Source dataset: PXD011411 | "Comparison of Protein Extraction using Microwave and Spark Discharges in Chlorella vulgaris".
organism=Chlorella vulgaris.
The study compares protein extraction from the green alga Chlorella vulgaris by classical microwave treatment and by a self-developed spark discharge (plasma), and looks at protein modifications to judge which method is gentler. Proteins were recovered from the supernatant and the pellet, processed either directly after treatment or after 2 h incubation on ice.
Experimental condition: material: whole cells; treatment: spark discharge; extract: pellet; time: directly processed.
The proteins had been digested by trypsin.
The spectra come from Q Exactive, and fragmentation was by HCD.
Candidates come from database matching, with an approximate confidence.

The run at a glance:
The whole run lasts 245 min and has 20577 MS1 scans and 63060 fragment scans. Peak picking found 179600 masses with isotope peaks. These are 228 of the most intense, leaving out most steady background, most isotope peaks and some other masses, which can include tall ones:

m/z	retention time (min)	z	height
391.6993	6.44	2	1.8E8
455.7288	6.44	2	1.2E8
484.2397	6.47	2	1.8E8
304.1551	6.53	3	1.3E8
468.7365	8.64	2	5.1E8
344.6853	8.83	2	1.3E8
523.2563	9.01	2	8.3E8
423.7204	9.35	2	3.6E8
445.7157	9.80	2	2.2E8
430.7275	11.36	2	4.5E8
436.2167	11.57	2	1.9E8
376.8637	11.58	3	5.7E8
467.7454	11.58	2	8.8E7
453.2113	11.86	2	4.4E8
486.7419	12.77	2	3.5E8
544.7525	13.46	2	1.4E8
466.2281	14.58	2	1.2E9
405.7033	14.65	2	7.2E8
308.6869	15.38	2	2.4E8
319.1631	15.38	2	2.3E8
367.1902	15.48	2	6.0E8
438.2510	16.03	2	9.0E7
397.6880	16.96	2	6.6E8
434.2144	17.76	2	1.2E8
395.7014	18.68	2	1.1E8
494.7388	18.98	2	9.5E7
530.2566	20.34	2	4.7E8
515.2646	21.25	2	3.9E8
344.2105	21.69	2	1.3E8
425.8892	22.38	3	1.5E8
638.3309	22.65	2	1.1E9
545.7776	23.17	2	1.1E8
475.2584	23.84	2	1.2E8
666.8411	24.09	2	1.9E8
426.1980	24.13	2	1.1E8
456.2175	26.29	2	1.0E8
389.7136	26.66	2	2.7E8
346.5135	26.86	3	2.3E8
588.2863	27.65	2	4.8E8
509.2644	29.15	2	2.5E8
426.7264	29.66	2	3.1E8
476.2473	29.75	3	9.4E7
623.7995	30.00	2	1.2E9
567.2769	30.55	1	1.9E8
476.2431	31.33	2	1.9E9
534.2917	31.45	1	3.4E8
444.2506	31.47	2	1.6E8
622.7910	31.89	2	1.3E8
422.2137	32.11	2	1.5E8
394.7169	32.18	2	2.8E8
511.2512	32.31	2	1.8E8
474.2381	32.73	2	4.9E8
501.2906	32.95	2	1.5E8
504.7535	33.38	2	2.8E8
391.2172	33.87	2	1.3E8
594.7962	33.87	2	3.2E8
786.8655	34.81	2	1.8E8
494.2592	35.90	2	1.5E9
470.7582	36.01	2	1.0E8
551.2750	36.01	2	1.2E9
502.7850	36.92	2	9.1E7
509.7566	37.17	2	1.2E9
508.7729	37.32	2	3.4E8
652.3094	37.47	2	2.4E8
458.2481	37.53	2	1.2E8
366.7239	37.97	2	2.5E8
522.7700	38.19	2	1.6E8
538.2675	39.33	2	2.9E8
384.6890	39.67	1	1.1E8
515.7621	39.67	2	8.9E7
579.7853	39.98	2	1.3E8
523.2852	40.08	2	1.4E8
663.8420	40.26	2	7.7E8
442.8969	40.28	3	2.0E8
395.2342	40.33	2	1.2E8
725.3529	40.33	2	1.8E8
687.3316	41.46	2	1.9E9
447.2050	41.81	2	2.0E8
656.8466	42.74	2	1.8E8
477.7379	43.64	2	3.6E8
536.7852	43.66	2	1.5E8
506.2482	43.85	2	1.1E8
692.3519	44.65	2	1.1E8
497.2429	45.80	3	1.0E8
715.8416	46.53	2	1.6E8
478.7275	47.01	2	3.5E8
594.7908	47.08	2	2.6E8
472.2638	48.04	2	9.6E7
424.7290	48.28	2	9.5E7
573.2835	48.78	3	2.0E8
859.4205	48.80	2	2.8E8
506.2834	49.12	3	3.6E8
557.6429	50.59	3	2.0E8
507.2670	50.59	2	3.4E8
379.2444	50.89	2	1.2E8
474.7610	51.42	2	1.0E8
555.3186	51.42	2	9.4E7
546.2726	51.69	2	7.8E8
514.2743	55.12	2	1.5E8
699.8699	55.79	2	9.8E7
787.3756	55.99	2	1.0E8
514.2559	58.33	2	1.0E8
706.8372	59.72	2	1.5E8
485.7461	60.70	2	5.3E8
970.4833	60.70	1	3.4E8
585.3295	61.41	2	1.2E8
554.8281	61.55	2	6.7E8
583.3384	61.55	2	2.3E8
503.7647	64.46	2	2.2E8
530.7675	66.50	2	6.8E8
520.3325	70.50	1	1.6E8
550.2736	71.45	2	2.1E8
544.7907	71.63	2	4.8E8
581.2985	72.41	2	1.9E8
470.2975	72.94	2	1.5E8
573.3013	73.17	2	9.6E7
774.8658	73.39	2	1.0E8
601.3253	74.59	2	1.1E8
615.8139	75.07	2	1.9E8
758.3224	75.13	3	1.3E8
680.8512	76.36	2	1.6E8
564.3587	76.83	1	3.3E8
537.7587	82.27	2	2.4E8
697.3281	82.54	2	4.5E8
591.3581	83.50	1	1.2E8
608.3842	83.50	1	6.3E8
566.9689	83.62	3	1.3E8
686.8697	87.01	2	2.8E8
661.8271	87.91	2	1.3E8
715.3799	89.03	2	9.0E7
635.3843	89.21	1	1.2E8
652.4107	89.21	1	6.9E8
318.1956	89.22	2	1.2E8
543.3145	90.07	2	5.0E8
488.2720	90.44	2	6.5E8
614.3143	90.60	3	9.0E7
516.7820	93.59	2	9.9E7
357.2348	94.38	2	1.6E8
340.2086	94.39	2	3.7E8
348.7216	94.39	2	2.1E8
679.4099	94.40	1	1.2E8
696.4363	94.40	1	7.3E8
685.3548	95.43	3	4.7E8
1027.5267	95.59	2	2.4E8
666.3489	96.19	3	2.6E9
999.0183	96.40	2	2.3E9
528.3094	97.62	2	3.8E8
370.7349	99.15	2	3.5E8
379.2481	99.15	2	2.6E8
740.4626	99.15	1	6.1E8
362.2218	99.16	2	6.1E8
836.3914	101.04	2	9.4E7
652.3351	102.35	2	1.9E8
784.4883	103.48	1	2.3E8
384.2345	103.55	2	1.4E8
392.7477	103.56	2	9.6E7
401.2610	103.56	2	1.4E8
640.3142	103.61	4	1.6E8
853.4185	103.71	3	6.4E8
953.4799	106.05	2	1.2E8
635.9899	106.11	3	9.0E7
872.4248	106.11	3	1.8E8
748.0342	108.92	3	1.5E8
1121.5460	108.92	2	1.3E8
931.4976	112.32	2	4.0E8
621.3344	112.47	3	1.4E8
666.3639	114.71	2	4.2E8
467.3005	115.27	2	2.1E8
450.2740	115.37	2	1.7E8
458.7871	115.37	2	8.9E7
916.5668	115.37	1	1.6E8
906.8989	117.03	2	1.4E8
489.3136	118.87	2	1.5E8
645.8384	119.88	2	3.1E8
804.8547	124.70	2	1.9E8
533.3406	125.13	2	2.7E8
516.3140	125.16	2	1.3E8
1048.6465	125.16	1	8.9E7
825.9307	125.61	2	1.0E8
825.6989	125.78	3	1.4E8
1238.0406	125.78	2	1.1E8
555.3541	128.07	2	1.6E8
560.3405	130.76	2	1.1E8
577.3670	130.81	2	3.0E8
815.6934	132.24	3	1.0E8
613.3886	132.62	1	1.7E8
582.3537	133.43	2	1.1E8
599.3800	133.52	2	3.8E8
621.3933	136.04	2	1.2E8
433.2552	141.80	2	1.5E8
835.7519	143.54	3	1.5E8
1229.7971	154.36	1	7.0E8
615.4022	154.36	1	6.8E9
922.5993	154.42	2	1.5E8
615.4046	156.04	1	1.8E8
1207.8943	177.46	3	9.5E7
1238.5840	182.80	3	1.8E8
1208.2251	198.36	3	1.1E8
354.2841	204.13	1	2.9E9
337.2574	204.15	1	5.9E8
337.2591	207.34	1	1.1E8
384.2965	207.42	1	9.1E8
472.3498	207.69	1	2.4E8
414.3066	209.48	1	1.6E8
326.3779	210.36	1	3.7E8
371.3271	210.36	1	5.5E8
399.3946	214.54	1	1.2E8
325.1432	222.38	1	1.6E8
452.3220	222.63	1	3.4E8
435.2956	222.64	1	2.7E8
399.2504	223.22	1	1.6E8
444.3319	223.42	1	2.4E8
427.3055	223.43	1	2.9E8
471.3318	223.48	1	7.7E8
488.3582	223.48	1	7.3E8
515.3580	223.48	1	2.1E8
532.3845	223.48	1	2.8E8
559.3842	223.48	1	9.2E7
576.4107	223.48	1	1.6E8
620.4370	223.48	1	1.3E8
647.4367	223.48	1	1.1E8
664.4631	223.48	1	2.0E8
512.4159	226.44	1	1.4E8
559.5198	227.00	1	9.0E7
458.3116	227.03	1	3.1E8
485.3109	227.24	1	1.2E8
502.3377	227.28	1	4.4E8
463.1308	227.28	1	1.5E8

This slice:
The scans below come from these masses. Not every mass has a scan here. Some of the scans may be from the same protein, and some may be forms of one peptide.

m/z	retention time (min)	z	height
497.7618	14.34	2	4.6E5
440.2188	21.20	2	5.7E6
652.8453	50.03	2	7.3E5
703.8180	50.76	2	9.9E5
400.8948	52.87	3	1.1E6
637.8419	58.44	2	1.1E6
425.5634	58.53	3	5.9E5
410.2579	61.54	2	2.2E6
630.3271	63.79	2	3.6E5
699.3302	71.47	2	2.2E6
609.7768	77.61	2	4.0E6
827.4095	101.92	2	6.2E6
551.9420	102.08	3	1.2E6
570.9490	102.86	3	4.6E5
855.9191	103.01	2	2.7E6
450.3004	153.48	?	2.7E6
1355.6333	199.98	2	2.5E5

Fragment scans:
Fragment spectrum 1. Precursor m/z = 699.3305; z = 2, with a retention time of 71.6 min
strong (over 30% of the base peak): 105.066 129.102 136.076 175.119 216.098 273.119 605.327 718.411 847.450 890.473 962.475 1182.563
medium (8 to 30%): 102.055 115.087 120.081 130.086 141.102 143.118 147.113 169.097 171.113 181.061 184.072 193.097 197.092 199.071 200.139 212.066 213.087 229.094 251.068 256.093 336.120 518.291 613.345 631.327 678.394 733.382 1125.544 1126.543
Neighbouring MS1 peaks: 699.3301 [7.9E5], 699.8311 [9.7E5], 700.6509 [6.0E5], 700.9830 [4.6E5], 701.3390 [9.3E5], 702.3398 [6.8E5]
Peak identities: 175.119 y1, 518.291 y4, 605.327 y5, 718.411 y6, 847.450 y7, 962.475 y8, 1125.544 y9, 1182.563 y10, 216.098 b2, 273.119 b3, 199.071 b2-NH3, 256.093 b3-NH3, 336.120 GYD internal, 102.055 immonium E, 136.076 immonium Y, 1126.543 y9 13C
Rank 1: SQGYDELSTLER
Conf.: 0.99

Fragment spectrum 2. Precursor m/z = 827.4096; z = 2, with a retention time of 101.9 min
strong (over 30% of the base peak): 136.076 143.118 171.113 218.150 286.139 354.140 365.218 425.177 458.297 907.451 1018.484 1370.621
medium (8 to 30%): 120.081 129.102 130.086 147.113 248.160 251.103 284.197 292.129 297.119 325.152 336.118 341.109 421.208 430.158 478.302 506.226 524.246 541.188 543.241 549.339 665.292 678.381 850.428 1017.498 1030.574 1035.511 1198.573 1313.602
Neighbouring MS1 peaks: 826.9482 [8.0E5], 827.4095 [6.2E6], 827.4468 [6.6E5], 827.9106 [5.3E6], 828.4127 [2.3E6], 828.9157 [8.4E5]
Peak identities: 147.113 y1, 218.150 y2, 365.218 y3, 478.302 y4, 549.339 y5, 678.381 y6, 850.428 y8, 907.451 y9, 1035.511 y10, 1198.573 y11, 1313.602 y12, 1370.621 y13, 171.113 b2, 284.197 b3, 129.102 y1-H2O, 130.086 y1-NH3, 1017.498 y10-H2O, 1018.484 y10-NH3, 143.118 a2, 286.139 IGD internal, 292.129 YQ internal, 336.118 GDY internal, 120.081 immonium F, 136.076 immonium Y
Rank 1: GLIGDYQGGDEAIFAK
Conf.: 0.99

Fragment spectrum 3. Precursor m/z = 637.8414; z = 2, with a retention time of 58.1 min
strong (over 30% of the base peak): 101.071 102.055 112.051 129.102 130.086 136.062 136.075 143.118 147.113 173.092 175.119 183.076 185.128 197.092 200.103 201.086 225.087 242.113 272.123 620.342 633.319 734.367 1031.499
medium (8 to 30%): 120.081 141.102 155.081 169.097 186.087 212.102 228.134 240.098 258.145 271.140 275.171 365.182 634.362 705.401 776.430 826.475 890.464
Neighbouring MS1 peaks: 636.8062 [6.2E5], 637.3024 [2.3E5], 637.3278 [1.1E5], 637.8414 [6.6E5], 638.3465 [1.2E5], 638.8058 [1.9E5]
Peak identities: 147.113 y1, 365.182 y3, 634.362 y6, 705.401 y7, 776.430 y8, 890.464 y9, 201.086 b2, 272.123 b3, 129.102 y1-H2O, 130.086 y1-NH3, 826.475 y9-CH4SO, 183.076 b2-H2O, 173.092 a2, 102.055 immonium E
Rank 1: AEALNAAAVVM(+15.99)AK
Conf.: 0.99

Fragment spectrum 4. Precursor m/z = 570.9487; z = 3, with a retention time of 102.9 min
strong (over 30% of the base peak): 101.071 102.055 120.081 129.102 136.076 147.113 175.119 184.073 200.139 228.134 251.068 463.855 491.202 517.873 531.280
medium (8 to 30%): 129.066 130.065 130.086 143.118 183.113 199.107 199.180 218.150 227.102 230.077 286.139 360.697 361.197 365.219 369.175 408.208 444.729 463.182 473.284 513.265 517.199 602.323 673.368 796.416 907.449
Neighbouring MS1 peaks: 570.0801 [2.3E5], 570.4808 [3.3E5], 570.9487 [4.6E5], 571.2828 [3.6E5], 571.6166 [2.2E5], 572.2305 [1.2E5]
Peak identities: 147.113 y1, 218.150 y2, 365.219 y3, 183.113 y3++, 907.449 y9, 228.134 b2, 513.265 b5, 129.102 y1-H2O, 130.086 y1-NH3, 200.139 a2, 230.077 GGD internal, 286.139 IGD internal, 101.071 immonium Q, 102.055 immonium E, 120.081 immonium F, 136.076 immonium Y
Rank 1: (+57.02)-GLIGDYQGGDEAIFAK
Conf.: 0.40

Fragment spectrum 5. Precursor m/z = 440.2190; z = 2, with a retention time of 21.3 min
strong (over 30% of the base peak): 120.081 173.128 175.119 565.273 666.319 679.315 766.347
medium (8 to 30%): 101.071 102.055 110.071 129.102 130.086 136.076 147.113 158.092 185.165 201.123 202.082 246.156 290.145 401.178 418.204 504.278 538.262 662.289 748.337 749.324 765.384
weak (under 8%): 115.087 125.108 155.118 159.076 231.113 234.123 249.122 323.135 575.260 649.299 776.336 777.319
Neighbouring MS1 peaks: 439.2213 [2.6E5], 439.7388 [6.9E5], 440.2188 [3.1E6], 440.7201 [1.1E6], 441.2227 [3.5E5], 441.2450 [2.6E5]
Peak identities: 175.119 y1, 290.145 y2, 418.204 y3, 565.273 y4, 679.315 y5, 766.347 y6, 201.123 b2, 158.092 y1-NH3, 401.178 y3-NH3, 662.289 y5-NH3, 748.337 y6-H2O, 749.324 y6-NH3, 173.128 a2, 202.082 SN internal, 101.071 immonium Q, 120.081 immonium F
Rank 1: LSNFQDR
Conf.: 0.99

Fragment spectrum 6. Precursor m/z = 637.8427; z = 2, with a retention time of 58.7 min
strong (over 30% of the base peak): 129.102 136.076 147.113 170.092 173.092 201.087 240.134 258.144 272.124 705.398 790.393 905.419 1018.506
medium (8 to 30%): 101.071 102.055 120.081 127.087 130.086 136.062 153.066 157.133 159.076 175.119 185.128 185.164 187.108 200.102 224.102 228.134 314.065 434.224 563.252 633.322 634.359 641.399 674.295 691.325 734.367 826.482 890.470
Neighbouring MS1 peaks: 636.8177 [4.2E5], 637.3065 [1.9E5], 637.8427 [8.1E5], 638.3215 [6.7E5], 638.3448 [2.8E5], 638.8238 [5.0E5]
The same precursor as scan 3. The peaks in common include that scan's b2, b3, y1, y6, y7 and y9.
Peak identities: 147.113 y1, 634.359 y6, 705.398 y7, 890.470 y9, 201.087 b2, 272.124 b3, 129.102 y1-H2O, 130.086 y1-NH3, 641.399 y7-CH4SO, 826.482 y9-CH4SO, 173.092 a2, 102.055 immonium E
Rank 1: AEALNAAAVVM(+15.99)AK
Conf.: 0.99

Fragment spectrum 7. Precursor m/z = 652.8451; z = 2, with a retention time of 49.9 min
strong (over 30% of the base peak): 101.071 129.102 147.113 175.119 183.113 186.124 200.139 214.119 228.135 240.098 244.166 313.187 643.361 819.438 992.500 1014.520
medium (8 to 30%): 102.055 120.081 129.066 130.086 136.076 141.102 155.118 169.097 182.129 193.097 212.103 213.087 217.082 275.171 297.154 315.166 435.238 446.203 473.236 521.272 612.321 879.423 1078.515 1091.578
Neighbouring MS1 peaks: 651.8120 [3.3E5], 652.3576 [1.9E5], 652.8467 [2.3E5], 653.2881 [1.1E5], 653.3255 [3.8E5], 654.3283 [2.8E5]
Peak identities: 147.113 y1, 244.166 y2, 879.423 y8, 992.500 y9, 1091.578 y10, 214.119 b2, 313.187 b3, 129.102 y1-H2O, 130.086 y1-NH3, 186.124 a2, 101.071 immonium Q, 102.055 immonium E, 136.076 immonium Y
Rank 1: NVVIEQSYGAPK
Conf.: 0.90

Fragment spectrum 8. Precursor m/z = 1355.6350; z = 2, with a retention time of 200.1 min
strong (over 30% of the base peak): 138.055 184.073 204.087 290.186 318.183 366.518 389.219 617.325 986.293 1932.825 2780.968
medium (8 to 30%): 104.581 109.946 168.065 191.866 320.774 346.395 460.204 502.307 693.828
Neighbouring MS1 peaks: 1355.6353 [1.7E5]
Peak identities: -
Rank 1: none found

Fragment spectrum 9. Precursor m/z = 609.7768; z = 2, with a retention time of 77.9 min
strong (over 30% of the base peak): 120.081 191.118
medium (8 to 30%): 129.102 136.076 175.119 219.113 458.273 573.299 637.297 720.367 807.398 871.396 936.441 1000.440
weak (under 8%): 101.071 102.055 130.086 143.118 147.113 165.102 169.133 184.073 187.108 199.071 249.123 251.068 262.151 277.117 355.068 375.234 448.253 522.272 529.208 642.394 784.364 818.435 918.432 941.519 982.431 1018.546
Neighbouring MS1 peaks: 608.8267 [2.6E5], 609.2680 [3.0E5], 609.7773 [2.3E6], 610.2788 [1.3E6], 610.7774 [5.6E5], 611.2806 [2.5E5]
Peak identities: 175.119 y1, 262.151 y2, 375.234 y3, 522.272 y4, 637.297 y5, 784.364 y6, 871.396 y7, 1000.440 y8, 219.113 b2, 458.273 y4-CH4SO, 573.299 y5-CH4SO, 720.367 y6-CH4SO, 807.398 y7-CH4SO, 936.441 y8-CH4SO, 982.431 y8-H2O, 191.118 a2, 249.123 FE-CO internal, 277.117 FE internal, 102.055 immonium E, 120.081 immonium F
Rank 1: AFESFDM(+15.99)LSR
Conf.: 0.99

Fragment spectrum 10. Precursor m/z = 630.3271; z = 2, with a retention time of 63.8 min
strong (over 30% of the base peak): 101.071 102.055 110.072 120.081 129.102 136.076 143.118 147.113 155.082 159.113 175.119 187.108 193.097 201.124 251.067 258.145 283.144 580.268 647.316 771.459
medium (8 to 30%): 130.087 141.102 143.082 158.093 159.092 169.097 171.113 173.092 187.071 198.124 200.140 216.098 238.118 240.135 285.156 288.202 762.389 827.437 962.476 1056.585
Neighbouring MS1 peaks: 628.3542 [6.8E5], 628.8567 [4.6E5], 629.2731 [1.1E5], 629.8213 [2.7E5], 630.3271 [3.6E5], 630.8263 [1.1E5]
Peak identities: 175.119 y1, 288.202 y2, 647.316 y5, 187.108 b2, 258.145 b3, 158.093 y1-NH3, 169.097 b2-H2O, 240.135 b3-H2O, 159.113 a2, 285.156 GLN internal
Rank 1: SVAAGLNPM(+15.99)DLR
Conf.: 0.90

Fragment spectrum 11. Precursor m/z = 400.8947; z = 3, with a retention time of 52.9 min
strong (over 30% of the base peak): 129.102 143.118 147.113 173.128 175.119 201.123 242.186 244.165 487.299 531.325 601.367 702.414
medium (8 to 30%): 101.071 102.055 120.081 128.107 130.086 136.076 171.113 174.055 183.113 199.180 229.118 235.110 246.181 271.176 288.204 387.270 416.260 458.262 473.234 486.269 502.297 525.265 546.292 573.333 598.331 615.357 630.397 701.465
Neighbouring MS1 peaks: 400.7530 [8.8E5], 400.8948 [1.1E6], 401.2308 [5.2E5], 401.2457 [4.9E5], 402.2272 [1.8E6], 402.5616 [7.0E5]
Peak identities: 175.119 y1, 288.204 y2, 416.260 y3, 487.299 y4, 615.357 y5, 473.234 b5, 271.176 y2-NH3, 598.331 y5-NH3, 101.071 immonium Q, 102.055 immonium E
Rank 1: SKGEALQAQLR
Conf.: 0.98

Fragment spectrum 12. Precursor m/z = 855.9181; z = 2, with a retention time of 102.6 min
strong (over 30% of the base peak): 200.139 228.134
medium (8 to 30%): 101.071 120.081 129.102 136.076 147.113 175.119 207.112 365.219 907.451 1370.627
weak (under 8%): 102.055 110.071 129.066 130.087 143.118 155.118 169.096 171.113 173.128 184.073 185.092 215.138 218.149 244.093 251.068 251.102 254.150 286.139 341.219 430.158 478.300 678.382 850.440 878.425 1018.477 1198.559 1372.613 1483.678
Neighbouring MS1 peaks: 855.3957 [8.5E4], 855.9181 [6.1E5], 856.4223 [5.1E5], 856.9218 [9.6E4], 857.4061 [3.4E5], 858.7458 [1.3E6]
Compared with scan 2, the neutral mass is about 57.02 Da heavier. The peaks in common include scan 2's y2, y3, y4, y6, y8, y9, y11 and y13. Moved by the same mass: scan 2's b2 to 228.134, b3 to 341.219.
Peak identities: 147.113 y1, 218.149 y2, 365.219 y3, 478.300 y4, 678.382 y6, 850.440 y8, 907.451 y9, 1198.559 y11, 1370.627 y13, 228.134 b2, 341.219 b3, 129.102 y1-H2O, 130.087 y1-NH3, 1018.477 y10-NH3, 200.139 a2, 143.118 IG-CO internal, 171.113 IG internal, 286.139 IGD internal, 101.071 immonium Q, 102.055 immonium E, 120.081 immonium F, 136.076 immonium Y
Rank 1: (+57.02)-GLIGDYQGGDEAIFAK
Conf.: 0.70

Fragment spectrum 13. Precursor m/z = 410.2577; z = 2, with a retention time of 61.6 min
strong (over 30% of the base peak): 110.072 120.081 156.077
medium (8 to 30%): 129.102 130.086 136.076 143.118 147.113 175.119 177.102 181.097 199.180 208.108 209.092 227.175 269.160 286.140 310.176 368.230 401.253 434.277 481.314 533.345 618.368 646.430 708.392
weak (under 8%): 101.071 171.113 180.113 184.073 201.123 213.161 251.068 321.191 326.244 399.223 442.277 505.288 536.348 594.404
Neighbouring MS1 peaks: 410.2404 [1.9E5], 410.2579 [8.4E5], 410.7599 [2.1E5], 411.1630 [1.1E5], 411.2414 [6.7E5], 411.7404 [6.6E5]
Peak identities: 156.077 y1, 269.160 y2, 368.230 y3, 481.314 y4, 594.404 y5, 208.108 b2-H2O, 209.092 b2-NH3, 321.191 b3-H2O, 434.277 b4-H2O, 533.345 b5-H2O, 646.430 b6-H2O, 101.071 a1, 401.253 parent-H2O++, 199.180 LI-CO internal, 213.161 IV internal, 227.175 LI internal, 326.244 LIV internal, 110.072 immonium H
Rank 1: QPLIVLH
Conf.: 0.99
Probable co-eluting peptide: LGDLLYK/2 at m/z 411.24, with 147.113 y1, 171.113 b2, 286.140 b3, 310.176 y2, 399.223 b4, 536.348 y4, 708.392 y6

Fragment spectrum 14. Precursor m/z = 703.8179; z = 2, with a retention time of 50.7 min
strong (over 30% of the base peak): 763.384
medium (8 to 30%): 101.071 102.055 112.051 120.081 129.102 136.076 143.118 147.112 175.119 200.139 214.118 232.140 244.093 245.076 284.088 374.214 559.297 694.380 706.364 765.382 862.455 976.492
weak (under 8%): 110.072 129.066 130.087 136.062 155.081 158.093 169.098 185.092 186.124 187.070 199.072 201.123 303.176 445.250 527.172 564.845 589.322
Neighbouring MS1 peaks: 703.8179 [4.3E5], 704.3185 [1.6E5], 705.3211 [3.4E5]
Peak identities: 175.119 y1, 232.140 y2, 303.176 y3, 374.214 y4, 445.250 y5, 559.297 y6, 706.364 y7, 763.384 y8, 862.455 y9, 976.492 y10, 187.070 b2, 158.093 y1-NH3, 284.088 b3-H2O, 527.172 b5-H2O, 102.055 a1, 101.071 AG-CO internal, 129.066 AG internal, 186.124 NV-CO internal, 214.118 NV internal, 244.093 EN internal, 245.076 DE internal, 120.081 immonium F
Rank 1: EGDENVGFNAAAGR
Conf.: 0.99

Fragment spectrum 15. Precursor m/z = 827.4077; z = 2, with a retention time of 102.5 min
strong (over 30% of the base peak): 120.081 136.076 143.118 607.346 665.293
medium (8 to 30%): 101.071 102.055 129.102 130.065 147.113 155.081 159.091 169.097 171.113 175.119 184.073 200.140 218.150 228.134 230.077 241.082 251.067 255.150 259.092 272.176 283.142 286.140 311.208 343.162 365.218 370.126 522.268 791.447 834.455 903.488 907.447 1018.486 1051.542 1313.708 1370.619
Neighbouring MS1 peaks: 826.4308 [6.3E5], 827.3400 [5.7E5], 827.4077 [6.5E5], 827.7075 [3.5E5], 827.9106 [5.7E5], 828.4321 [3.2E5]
Same precursor as scan 2. The peaks in common include that scan's b2, y1, y2, y3, y9 and y13.
Peak identities: 147.113 y1, 218.150 y2, 365.218 y3, 907.447 y9, 1370.619 y13, 171.113 b2, 129.102 y1-H2O, 200.140 y2-H2O, 1018.486 y10-NH3, 143.118 a2, 230.077 GGD internal, 286.140 IGD internal, 101.071 immonium Q, 102.055 immonium E, 120.081 immonium F, 136.076 immonium Y
Rank 1: GLIGDYQGGDEAIFAK
Conf.: 0.90

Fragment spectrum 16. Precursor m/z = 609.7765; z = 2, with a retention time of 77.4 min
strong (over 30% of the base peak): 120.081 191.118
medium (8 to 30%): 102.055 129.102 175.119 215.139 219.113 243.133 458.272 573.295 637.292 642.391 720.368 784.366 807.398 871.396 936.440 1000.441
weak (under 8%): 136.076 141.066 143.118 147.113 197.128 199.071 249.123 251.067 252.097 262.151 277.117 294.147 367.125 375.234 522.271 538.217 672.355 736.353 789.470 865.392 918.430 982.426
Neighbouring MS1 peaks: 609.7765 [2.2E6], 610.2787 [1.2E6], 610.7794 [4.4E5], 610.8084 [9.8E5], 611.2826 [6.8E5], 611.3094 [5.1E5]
The same precursor as scan 9. Recurring here: that scan's y1, y2, y3, y4, y5, y6, y7 and y8.
Peak identities: 175.119 y1, 262.151 y2, 375.234 y3, 522.271 y4, 637.292 y5, 784.366 y6, 871.396 y7, 1000.441 y8, 219.113 b2, 458.272 y4-CH4SO, 573.295 y5-CH4SO, 720.368 y6-CH4SO, 807.398 y7-CH4SO, 936.440 y8-CH4SO, 982.426 y8-H2O, 191.118 a2, 249.123 FE-CO internal, 277.117 FE internal, 102.055 immonium E, 120.081 immonium F
Rank 1: AFESFDM(+15.99)LSR
Conf.: 0.99

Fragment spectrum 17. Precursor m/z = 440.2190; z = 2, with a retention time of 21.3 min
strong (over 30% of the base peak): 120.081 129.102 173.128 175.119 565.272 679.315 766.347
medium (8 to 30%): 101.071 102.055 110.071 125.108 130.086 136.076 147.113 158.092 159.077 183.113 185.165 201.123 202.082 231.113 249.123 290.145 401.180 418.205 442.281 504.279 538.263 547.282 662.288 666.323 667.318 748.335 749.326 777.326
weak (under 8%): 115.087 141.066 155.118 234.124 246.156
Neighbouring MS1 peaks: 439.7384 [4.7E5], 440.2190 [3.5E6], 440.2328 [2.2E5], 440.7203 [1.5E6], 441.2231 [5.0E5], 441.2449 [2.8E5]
Same precursor as scan 5 and at about the same time. Shared peaks include scan 5's b2, y1, y2, y3, y4, y5 and y6.
Peak identities: 175.119 y1, 290.145 y2, 418.205 y3, 565.272 y4, 679.315 y5, 766.347 y6, 201.123 b2, 158.092 y1-NH3, 401.180 y3-NH3, 662.288 y5-NH3, 748.335 y6-H2O, 749.326 y6-NH3, 183.113 b2-H2O, 173.128 a2, 202.082 SN internal, 101.071 immonium Q, 120.081 immonium F
Rank 1: LSNFQDR
Conf.: 0.99

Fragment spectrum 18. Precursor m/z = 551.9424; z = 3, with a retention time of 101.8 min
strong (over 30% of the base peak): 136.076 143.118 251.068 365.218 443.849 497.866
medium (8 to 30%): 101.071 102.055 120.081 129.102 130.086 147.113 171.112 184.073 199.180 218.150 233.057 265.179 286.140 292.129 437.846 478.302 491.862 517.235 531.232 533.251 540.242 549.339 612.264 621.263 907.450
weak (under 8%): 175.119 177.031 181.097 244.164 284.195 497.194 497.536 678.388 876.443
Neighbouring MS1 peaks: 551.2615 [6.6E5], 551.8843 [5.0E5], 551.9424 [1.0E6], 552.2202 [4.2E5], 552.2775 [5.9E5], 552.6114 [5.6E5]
Same neutral mass as scan 2, in a different charge state and at about the same time. Shared peaks include that scan's b3, y1, y2, y3, y4, y5, y6 and y9.
Peak identities: 147.113 y1, 218.150 y2, 365.218 y3, 478.302 y4, 549.339 y5, 678.388 y6, 907.450 y9, 171.112 b2, 284.195 b3, 129.102 y1-H2O, 130.086 y1-NH3, 143.118 a2, 286.140 IGD internal, 101.071 immonium Q, 102.055 immonium E, 120.081 immonium F, 136.076 immonium Y
Rank 1: GLIGDYQGGDEAIFAK
Conf.: 0.99

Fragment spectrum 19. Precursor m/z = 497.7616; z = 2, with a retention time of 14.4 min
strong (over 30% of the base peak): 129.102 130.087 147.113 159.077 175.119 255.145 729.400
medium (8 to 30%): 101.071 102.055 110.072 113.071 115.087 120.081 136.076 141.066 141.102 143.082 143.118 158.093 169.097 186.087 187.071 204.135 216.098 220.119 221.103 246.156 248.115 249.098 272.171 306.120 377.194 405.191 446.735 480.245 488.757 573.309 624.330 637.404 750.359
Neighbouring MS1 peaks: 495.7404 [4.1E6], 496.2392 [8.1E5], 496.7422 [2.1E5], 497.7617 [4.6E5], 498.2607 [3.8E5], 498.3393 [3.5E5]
Peak identities: 175.119 y1, 246.156 y2, 573.309 y7, 729.400 y9, 158.093 y1-NH3, 248.115 b2-H2O, 249.098 b2-NH3, 306.120 b3-NH3, 405.191 b4-NH3, 101.071 a1, 488.757 parent-H2O++, 186.087 AGG internal, 110.072 immonium H
Rank 1: QHGVAAAGGAR
Conf.: 0.90

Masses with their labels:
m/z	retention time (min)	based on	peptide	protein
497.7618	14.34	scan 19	QHGVAAAGGAR	Uncharacterized protein (A0A9D4Z053)
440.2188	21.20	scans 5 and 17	LSNFQDR	Uncharacterized protein (A0A9D4Z053)
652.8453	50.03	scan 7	NVVIEQSYGAPK	Uncharacterized protein (A0A9D4TIM8)
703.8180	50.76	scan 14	EGDENVGFNAAAGR	Uncharacterized protein (A0A9D4TIM8)
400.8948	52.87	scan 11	SKGEALQAQLR	Uncharacterized protein (A0A9D4Z053)
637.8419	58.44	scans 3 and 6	AEALNAAAVVM(+15.99)AK	UspA domain-containing protein (A0A9D4TKL5)
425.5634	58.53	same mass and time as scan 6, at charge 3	AEALNAAAVVM(+15.99)AK	UspA domain-containing protein (A0A9D4TKL5)
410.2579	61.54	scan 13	QPLIVLH	UspA domain-containing protein (A0A9D4TKL5)
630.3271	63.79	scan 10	SVAAGLNPM(+15.99)DLR	Uncharacterized protein (A0A9D4TIM8)
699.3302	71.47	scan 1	SQGYDELSTLER	Uncharacterized protein (A0A9D4Z053)
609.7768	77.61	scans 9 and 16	AFESFDM(+15.99)LSR	Uncharacterized protein (A0A9D4Z053)
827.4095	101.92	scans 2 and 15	GLIGDYQGGDEAIFAK	Uncharacterized protein (A0A9D4Z053)
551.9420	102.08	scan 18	GLIGDYQGGDEAIFAK	Uncharacterized protein (A0A9D4Z053)
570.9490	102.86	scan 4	(+57.02)-GLIGDYQGGDEAIFAK (only a guess)	Uncharacterized protein (A0A9D4Z053), if the peptide is right
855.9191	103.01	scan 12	(+57.02)-GLIGDYQGGDEAIFAK (uncertain)	Uncharacterized protein (A0A9D4Z053), if the peptide is right
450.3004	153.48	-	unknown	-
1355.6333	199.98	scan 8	unknown	-

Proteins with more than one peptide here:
- Scans 1, 2, 5, 9, 11, 15, 16, 17, 18 and 19: 6 peptides of Uncharacterized protein (D9Q98_001809, A0A9D4Z053). These scans cover residues 10-16, 25-36, 51-61 and 162-198 of its 244 residues. Scans 4 and 12 may belong here too.
- Scans 3, 6 and 13: 2 peptides of UspA domain-containing protein (D9Q98_006506, A0A9D4TKL5). These scans cover residues 115-127 and 151-157 of its 157 residues.
- Scans 7, 10 and 14: 3 peptides of Uncharacterized protein (D9Q98_008785, A0A9D4TIM8). These scans cover residues 64-75, 133-144 and 502-515 of its 575 residues.